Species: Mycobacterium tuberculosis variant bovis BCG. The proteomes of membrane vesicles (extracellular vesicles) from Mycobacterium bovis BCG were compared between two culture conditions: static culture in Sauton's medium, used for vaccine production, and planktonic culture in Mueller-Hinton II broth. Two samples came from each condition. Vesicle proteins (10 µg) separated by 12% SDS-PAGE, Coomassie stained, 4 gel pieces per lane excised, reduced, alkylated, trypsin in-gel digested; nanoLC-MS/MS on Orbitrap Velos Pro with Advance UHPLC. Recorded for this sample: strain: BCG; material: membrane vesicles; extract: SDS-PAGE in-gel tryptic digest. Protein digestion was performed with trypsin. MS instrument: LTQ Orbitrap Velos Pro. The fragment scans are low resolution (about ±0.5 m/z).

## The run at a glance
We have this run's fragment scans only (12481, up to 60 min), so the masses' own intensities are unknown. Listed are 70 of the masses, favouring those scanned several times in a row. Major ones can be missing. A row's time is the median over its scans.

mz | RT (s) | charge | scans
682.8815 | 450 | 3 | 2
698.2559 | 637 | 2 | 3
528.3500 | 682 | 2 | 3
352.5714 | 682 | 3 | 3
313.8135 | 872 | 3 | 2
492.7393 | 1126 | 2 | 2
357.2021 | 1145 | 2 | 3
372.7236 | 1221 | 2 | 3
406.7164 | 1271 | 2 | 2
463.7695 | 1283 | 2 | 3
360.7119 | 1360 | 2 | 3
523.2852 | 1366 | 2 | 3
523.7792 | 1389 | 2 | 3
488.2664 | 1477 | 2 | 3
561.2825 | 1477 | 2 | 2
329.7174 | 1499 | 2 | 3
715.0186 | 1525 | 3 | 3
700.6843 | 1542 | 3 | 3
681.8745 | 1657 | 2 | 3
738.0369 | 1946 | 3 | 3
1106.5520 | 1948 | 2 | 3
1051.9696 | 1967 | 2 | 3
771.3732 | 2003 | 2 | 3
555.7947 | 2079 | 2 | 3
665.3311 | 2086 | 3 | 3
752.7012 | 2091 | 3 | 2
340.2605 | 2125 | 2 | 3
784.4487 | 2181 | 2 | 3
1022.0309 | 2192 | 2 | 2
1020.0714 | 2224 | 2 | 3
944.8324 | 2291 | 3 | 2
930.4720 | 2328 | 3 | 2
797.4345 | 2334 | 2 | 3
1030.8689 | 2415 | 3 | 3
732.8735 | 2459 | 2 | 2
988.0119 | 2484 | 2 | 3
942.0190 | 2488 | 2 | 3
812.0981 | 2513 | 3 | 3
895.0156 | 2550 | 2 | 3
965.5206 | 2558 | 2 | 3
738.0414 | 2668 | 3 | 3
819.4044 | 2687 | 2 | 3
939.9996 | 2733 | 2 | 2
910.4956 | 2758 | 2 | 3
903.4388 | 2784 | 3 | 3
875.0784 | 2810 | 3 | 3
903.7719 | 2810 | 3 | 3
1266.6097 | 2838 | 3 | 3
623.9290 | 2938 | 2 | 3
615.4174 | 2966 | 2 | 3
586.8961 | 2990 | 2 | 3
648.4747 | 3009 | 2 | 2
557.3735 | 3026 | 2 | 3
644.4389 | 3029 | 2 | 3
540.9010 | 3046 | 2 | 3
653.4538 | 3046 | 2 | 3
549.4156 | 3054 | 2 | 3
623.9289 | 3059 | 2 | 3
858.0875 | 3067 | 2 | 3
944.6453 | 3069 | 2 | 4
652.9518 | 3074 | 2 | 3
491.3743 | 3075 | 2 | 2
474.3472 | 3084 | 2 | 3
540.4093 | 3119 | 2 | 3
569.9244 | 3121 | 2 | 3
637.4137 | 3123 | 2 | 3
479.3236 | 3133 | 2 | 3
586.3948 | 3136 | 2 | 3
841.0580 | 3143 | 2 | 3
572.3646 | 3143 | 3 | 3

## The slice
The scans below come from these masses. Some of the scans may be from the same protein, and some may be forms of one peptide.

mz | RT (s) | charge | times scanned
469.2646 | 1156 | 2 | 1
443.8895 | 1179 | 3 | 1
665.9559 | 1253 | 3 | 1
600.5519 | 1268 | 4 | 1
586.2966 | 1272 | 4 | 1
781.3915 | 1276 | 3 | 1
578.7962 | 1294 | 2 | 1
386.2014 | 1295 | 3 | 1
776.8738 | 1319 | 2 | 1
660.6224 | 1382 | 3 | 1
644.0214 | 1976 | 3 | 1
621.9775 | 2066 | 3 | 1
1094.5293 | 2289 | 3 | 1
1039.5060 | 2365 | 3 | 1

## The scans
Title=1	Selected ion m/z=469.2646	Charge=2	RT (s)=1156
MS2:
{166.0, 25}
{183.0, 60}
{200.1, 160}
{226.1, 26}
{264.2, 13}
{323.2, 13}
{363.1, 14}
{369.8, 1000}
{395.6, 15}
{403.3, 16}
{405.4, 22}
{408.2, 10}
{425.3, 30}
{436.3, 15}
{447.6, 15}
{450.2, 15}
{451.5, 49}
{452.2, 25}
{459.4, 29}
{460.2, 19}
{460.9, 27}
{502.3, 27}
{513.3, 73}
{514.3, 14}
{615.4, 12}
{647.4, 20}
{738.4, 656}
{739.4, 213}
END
Peak labels:
513.3,y4
738.4,y6
369.8,y6++
200.1,b2
425.3,b4
183.0,b2-NH3
514.3,y4 13C
739.4,y6 13C
Top hit: AQPQPLQR
Reliability: 90%

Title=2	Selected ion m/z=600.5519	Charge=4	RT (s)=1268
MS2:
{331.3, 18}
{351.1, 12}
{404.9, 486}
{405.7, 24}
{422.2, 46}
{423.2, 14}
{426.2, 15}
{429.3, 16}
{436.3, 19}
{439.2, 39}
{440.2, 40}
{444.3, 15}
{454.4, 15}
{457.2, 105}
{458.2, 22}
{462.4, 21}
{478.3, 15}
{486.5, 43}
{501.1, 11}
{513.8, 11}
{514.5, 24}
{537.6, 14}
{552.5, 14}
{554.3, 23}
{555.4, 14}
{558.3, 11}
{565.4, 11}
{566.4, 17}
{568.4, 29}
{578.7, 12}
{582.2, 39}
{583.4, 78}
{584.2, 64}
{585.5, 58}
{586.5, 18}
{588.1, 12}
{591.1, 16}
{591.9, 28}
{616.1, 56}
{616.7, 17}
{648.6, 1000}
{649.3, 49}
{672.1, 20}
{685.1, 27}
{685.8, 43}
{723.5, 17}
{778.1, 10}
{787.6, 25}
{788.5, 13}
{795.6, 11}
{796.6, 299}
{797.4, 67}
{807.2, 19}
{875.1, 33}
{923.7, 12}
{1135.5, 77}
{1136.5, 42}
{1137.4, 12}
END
Peak labels:
404.9,y7++
462.4,y8++
875.1,y16++
616.1,y17+++
648.6,y18+++
457.2,b5
554.3,b6
796.6,b16++
439.2,b5-H2O
440.2,b5-NH3
458.2,b5 13C
Top hit: LGSAQPPPPPDAGH[Carbamidomethyl]PDPGPPERR
Reliability: 30%
Not ruled out: something else, 70%

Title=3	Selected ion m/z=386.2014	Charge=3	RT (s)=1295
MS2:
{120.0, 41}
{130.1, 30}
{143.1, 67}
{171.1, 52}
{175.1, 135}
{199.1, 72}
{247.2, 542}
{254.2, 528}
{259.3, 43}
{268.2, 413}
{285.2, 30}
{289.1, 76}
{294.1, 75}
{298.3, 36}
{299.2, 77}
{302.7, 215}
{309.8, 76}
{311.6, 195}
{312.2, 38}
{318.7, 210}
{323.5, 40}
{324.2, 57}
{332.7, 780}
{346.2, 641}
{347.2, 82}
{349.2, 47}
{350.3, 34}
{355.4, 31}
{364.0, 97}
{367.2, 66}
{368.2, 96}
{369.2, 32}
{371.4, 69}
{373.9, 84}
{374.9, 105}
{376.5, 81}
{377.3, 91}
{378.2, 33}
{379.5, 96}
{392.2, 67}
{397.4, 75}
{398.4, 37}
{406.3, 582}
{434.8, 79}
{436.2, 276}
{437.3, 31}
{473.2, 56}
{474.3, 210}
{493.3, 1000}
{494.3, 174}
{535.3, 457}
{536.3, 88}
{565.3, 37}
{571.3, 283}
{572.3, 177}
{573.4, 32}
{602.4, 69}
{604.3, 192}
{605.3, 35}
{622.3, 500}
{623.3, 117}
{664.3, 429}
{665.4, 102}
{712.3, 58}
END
Peak labels:
175.1,y1
289.1,y2
346.2,y3
493.3,y4
247.2,y4++
622.3,y5
311.6,y5++
436.2,b4
535.3,b5
268.2,b5++
664.3,b6
332.7,b6++
406.3,b7++
434.8,b8++
604.3,y5-H2O
302.7,y5-H2O++
120.0,F immonium
437.3,b4 13C
494.3,y4 13C
536.3,b5 13C
623.3,y5 13C
665.4,b6 13C
Top hit: VHQAVEFGNR
Reliability: 99%

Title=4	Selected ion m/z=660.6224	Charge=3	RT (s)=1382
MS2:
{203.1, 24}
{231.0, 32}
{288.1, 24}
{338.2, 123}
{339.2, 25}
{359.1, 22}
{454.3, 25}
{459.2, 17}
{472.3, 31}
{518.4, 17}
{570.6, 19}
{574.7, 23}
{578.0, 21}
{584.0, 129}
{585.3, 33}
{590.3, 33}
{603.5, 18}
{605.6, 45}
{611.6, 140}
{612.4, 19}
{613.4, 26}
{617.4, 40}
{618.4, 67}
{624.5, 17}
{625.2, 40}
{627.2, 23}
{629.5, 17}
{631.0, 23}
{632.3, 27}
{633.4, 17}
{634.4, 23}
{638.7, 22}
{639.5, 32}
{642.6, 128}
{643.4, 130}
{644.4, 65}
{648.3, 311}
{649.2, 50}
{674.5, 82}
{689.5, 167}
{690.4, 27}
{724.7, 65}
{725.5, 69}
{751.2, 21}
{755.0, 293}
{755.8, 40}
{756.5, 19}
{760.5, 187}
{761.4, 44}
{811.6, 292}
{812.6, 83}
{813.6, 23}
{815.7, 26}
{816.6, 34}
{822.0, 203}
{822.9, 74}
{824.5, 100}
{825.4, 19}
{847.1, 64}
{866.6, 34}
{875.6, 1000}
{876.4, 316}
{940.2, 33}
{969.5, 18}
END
Peak labels:
338.2,y2
590.3,y4
618.4,y10++
689.5,y12++
755.0,y13++
811.6,y14++
847.1,y15++
875.6,y16++
584.0,y16+++
940.2,y17++
231.0,b2
288.1,b3
359.1,b4
472.3,b5
674.5,b7
822.0,b16++
585.3,b6-H2O
203.1,a2
Top hit: TEGALMAASGDRDDHDYR
Reliability: 99%

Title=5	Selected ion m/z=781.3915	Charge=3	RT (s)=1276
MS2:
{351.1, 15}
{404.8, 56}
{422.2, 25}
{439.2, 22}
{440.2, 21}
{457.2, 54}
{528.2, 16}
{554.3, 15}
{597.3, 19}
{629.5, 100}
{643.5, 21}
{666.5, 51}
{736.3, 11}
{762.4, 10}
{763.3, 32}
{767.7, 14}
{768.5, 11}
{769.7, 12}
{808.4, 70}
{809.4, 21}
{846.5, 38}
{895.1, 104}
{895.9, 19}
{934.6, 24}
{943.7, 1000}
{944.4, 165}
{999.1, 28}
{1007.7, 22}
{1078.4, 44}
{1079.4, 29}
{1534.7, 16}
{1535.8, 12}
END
Peak labels:
808.4,y7
404.8,y7++
643.5,y12++
846.5,y16++
895.1,y17++
943.7,y18++
629.5,y18+++
1007.7,y19++
457.2,b5
554.3,b6
1534.7,b16
934.6,y18-H2O++
439.2,b5-H2O
809.4,y7 13C
1535.8,b16 13C
Top hit: LGSAQPPPPPDAGHPDPGPPERR
Reliability: 90%

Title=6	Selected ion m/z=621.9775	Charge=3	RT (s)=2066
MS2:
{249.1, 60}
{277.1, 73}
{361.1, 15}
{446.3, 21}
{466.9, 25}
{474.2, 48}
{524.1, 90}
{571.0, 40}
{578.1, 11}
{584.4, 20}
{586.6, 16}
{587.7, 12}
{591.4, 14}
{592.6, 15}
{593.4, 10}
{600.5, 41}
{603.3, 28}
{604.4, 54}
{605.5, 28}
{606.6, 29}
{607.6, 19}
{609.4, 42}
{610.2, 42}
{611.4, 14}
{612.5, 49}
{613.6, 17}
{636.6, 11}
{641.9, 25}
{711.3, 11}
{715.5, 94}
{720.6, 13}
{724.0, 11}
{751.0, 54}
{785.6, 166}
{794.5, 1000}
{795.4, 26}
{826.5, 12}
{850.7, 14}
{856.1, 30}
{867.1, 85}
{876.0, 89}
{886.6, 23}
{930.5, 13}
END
Peak labels:
446.3,y4
715.5,y12++
751.0,y13++
794.5,y14++
876.0,y15++
277.1,b2
785.6,y14-H2O++
524.1,y14-H2O+++
867.1,y15-H2O++
249.1,a2
Top hit: LYSAFDELVDQHGLEK
Reliability: 99%

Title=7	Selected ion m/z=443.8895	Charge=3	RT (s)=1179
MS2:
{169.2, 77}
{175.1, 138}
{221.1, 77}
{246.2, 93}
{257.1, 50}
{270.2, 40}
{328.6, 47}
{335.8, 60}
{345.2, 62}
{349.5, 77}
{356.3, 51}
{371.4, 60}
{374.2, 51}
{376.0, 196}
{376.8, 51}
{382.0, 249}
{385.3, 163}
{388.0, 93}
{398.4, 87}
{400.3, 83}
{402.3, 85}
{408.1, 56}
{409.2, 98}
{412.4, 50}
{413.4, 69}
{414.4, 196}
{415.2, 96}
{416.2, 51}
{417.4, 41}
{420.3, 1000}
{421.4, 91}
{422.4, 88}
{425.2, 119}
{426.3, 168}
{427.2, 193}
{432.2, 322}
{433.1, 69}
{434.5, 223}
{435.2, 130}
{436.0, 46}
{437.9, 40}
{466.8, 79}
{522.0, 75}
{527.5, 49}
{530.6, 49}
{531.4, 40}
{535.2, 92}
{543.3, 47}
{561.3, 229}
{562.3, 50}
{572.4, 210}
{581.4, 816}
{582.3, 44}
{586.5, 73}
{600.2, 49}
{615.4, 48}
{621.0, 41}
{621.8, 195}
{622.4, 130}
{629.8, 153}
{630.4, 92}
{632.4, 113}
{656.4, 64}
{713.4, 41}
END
Peak labels:
175.1,y1
246.2,y2
345.2,y3
432.2,y4
561.3,y5
632.4,y6
398.4,y7++
466.8,y8++
581.4,y10++
629.8,y11++
420.3,y11+++
169.2,b2
270.2,b3
535.2,b5
385.3,b7++
572.4,y10-H2O++
433.1,y4 13C
562.3,y5 13C
Top hit: APTQHYAESVAR
Reliability: 99%

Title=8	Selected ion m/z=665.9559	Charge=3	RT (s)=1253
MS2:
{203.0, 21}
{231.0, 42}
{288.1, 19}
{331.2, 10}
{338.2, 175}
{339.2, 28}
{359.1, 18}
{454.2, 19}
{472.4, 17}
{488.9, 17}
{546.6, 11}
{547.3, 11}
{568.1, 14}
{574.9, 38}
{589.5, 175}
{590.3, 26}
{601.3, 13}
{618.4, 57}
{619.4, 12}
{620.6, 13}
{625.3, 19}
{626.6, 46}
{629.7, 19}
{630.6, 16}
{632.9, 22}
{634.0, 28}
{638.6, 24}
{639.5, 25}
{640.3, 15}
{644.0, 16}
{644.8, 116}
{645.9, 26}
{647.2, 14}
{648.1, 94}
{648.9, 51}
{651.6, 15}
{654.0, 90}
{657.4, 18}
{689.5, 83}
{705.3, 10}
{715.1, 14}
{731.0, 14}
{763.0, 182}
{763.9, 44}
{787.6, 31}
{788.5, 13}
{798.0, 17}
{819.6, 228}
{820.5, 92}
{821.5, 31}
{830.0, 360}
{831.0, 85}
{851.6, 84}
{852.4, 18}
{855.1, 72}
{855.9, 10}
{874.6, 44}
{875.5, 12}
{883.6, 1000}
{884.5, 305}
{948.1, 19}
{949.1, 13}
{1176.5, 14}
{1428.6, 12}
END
Relative to scan 4, the neutral mass is about 16.00 Da heavier. Recurring here: scan 4's b2, y2, y10++ and y12++. Moved by the same mass, divided by the ion's charge: scan 4's b16++ to 830.0, y13++ to 763.0, y14++ to 819.6, y15++ to 855.1, y16++ to 883.6.
Peak labels:
338.2,y2
574.9,y9++
618.4,y10++
654.0,y11++
689.5,y12++
763.0,y13++
819.6,y14++
855.1,y15++
883.6,y16++
231.0,b2
830.0,b16++
644.8,y11-H2O++
874.6,y16-H2O++
203.0,a2
Top hit: TEGALM[Oxidation]AASGDRDDHDYR
Reliability: 99%

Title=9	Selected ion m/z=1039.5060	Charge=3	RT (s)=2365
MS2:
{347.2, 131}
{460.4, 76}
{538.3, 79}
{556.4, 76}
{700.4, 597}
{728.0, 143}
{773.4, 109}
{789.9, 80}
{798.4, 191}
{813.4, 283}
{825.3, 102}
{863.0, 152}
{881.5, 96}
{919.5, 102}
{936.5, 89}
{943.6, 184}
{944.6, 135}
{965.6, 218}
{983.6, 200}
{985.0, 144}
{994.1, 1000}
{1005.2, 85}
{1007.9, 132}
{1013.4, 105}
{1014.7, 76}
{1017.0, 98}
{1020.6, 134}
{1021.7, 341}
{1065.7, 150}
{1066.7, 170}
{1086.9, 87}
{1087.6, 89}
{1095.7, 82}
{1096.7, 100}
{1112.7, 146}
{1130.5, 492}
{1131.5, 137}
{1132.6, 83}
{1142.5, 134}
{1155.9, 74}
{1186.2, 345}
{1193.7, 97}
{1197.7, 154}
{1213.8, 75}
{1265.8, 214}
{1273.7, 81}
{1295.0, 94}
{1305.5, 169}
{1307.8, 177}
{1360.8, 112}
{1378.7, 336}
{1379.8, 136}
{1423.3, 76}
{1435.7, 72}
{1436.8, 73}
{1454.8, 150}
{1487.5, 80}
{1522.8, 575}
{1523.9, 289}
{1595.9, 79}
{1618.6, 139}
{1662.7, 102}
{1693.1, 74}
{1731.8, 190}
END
Peak labels:
965.6,y9
1066.7,y10
1213.8,y11
1454.8,y14
728.0,y14++
881.5,y16++
994.1,y18++
1086.9,y19++
1186.2,y21++
1295.0,y23++
1130.5,b11
1662.7,b15
1273.7,b24++
1436.8,y14-H2O
936.5,y17-H2O++
985.0,y18-H2O++
943.6,b18-H2O++
1017.0,b19-H2O++
1131.5,b11 13C
Top hit: VTASGLGC[Carbamidomethyl]PTWPQC[Carbamidomethyl]FPGSFTPVVVAEVPR
Reliability: 90%

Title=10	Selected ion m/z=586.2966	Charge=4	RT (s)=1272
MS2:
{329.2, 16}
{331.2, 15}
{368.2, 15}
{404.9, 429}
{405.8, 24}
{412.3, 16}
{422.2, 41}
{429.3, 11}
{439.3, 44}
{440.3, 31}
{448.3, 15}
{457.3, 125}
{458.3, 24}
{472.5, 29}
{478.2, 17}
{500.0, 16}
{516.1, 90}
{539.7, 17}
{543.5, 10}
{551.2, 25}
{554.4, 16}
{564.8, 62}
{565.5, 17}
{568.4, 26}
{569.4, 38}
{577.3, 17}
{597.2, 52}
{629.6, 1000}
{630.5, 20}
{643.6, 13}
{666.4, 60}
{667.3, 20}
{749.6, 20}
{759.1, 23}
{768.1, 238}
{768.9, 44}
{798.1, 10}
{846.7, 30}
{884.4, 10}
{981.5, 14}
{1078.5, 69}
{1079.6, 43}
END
The same neutral mass as scan 5, in a different charge state and at about the same time. Shared peaks include that scan's b5, y7++, y16++ and y18+++.
Peak labels:
404.9,y7++
846.7,y16++
597.2,y17+++
629.6,y18+++
457.3,b5
768.1,b16++
439.3,b5-H2O
458.3,b5 13C
Top hit: LGSAQPPPPPDAGHPDPGPPERR
Reliability: 90%

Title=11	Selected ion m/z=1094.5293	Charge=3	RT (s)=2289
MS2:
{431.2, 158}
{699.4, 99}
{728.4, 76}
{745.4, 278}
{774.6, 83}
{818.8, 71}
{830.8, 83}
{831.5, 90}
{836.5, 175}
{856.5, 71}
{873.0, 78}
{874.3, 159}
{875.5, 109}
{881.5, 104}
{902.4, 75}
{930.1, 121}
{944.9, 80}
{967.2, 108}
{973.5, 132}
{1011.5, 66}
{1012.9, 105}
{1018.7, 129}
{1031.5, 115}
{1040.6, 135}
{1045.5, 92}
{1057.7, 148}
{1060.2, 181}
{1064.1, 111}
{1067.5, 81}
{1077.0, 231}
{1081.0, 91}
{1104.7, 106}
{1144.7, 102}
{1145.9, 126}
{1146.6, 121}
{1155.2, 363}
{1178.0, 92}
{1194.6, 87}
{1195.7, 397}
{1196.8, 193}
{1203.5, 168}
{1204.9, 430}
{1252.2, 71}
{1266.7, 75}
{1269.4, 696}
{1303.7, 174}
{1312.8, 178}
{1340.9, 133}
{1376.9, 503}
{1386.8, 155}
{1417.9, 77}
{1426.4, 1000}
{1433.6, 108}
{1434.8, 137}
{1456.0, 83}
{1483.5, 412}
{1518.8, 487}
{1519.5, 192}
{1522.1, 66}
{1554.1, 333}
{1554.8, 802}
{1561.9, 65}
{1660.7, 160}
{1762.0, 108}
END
Peak labels:
431.2,y4
745.4,y7
874.3,y8
973.5,y9
1203.5,y11
1064.1,y19++
836.5,b7
1561.9,b13
1660.7,b14
830.8,b14++
1762.0,b15
881.5,b15++
1104.7,b19++
1155.2,b20++
1204.9,b21++
1269.4,b22++
1312.8,b23++
1376.9,b24++
1426.4,b25++
1483.5,b26++
1518.8,b27++
1554.1,b28++
728.4,y7-NH3
856.5,y8-H2O
1067.5,b9-NH3
1145.9,b20-H2O++
1195.7,b21-H2O++
1303.7,b23-H2O++
967.2,y26+++ or b17-NH3++
1433.6,y13 or b12
875.5,y8 13C
Top hit: [Carbamidomethyl]-DPLKPEVTFADYQVTSTEETVESQVNAAR
Reliability: 45%
Not ruled out: DPLK[Carbamidomethyl]PEVTFADYQVTSTEETVESQVNAAR, 10%; DPLKPE[Carbamidomethyl]VTFADYQVTSTEETVESQVNAAR, 10%; D[Carbamidomethyl]PLKPEVTFADYQVTSTEETVESQVNAAR, 10%; something else, 25%

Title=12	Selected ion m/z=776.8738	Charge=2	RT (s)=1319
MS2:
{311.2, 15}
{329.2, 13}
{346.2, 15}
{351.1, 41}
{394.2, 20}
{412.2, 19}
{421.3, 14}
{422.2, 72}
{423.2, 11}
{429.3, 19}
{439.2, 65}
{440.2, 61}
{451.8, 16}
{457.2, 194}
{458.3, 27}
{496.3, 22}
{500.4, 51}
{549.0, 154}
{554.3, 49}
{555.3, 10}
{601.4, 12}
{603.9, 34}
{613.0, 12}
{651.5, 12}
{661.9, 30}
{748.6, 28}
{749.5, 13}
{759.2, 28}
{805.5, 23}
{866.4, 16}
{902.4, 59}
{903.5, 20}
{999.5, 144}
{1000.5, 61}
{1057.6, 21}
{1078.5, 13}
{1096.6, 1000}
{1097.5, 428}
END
Compared with scan 5, this peptide measures about 789.42 Da lighter. Shared peaks include scan 5's b5 and b6. Shifted by that mass, divided by the ion's charge: scan 5's y17++ to 500.4 (y10++ here), y18++ to 549.0 (y11++ here).
Peak labels:
496.3,y5
805.5,y8
902.4,y9
999.5,y10
500.4,y10++
1096.6,y11
549.0,y11++
457.2,b5
554.3,b6
748.6,b8
1057.6,b11
661.9,b14++
351.1,y3-NH3
603.9,y12-H2O++
439.2,b5-H2O
458.3,b5 13C
555.3,b6 13C
749.5,b8 13C
903.5,y9 13C
1000.5,y10 13C
1097.5,y11 13C
Top hit: LGSAQPPPPPDAGHPD
Reliability: 90%

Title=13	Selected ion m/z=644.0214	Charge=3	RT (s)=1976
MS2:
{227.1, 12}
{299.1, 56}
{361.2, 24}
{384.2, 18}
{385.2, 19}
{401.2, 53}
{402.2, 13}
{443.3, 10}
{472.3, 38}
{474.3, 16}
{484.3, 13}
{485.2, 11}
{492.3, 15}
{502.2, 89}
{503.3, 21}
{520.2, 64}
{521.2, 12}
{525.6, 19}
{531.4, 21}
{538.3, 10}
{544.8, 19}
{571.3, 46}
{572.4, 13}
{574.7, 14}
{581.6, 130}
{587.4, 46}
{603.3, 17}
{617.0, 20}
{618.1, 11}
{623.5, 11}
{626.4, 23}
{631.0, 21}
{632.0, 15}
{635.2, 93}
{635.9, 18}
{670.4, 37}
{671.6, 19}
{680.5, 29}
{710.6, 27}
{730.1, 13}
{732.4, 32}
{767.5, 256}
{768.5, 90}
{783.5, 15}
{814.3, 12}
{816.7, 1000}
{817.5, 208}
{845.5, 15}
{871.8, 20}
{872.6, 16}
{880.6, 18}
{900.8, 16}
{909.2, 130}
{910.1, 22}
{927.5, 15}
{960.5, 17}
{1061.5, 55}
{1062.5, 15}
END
Peak labels:
472.3,y4
571.3,y5
670.4,y6
710.6,y13++
816.7,y15++
587.4,y16+++
909.2,y17++
299.1,b3
626.4,b6
631.0,b12++
680.5,b13++
581.6,y16-H2O+++
572.4,y5 13C
671.6,y6 13C
Top hit: IGQPDDGVVHELVVSPLR
Reliability: 99%

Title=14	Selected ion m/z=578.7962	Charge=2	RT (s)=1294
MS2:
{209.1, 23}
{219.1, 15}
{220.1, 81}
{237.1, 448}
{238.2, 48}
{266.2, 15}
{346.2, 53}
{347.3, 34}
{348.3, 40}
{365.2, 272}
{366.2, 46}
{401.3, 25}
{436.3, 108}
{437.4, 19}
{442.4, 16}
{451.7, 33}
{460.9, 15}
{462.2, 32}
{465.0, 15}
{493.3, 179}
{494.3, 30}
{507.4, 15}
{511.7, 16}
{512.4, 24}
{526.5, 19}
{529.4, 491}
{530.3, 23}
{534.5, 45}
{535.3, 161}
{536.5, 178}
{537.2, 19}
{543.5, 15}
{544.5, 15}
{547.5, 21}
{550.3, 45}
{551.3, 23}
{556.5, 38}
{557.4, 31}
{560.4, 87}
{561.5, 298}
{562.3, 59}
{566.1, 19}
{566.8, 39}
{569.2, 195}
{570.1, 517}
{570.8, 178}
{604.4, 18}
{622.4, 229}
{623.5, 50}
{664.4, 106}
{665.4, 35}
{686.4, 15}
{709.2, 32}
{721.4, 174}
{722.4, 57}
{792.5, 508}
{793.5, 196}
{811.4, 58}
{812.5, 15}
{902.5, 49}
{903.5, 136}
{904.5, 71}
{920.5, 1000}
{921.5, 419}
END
Same neutral mass as scan 3, in a different charge state and at about the same time. Recurring here: that scan's b4, b5, b6, y3, y4 and y5.
Peak labels:
346.2,y3
493.3,y4
622.4,y5
721.4,y6
792.5,y7
920.5,y8
529.4,y9++
237.1,b2
365.2,b3
436.3,b4
535.3,b5
664.4,b6
811.4,b7
902.5,y8-H2O
903.5,y8-NH3
348.3,b3-NH3
209.1,a2
570.1,precursor-H2O++
366.2,b3 13C
437.4,b4 13C
494.3,y4 13C
623.5,y5 13C
665.4,b6 13C
722.4,y6 13C
793.5,y7 13C
812.5,b7 13C
904.5,y8-NH3 13C
921.5,y8 13C
Top hit: VHQAVEFGNR
Reliability: 99%

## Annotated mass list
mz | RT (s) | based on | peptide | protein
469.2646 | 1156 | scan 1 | AQPQPLQR | ctaA
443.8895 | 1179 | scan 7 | APTQHYAESVAR | cya
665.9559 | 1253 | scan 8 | TEGALM[Oxidation]AASGDRDDHDYR | Membrane protein (A0A0E8U447)
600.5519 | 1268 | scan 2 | LGSAQPPPPPDAGH[Carbamidomethyl]PDPGPPERR (only a guess) | Membrane protein (A0A0E8U447), if the peptide is right
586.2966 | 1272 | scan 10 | LGSAQPPPPPDAGHPDPGPPERR | Membrane protein (A0A0E8U447)
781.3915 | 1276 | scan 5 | LGSAQPPPPPDAGHPDPGPPERR | Membrane protein (A0A0E8U447)
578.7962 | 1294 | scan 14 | VHQAVEFGNR | ctaA
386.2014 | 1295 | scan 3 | VHQAVEFGNR | ctaA
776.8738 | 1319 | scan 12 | LGSAQPPPPPDAGHPD | Membrane protein (A0A0E8U447)
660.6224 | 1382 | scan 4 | TEGALMAASGDRDDHDYR | Membrane protein (A0A0E8U447)
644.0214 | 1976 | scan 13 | IGQPDDGVVHELVVSPLR | ctaA
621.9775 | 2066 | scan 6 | LYSAFDELVDQHGLEK | cya
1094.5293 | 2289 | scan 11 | [Carbamidomethyl]-DPLKPEVTFADYQVTSTEETVESQVNAAR (only a guess) | Membrane protein (A0A0E8U447), if the peptide is right
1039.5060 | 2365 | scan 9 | VTASGLGC[Carbamidomethyl]PTWPQC[Carbamidomethyl]FPGSFTPVVVAEVPR | ctaA

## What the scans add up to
- Scans 1, 3, 9, 13 and 14: 4 peptides of Antibiotic ABC transporter (ctaA, A0A0E7ZIT7). These scans cover residues 37-75, 153-170 and 303-310 of its 310 residues.
- Scans 4, 5, 8, 10 and 12: 3 peptides of Membrane protein (A4S10_00246, A0A0E8U447). These scans cover residues 350-367 and 404-426 of its 426 residues. Scans 2 and 11 may belong here too.
- Scans 6 and 7: 2 peptides of Adenylate cyclase (cya, P9WQ35). These scans cover residues 32-43 and 279-294 of its 443 residues.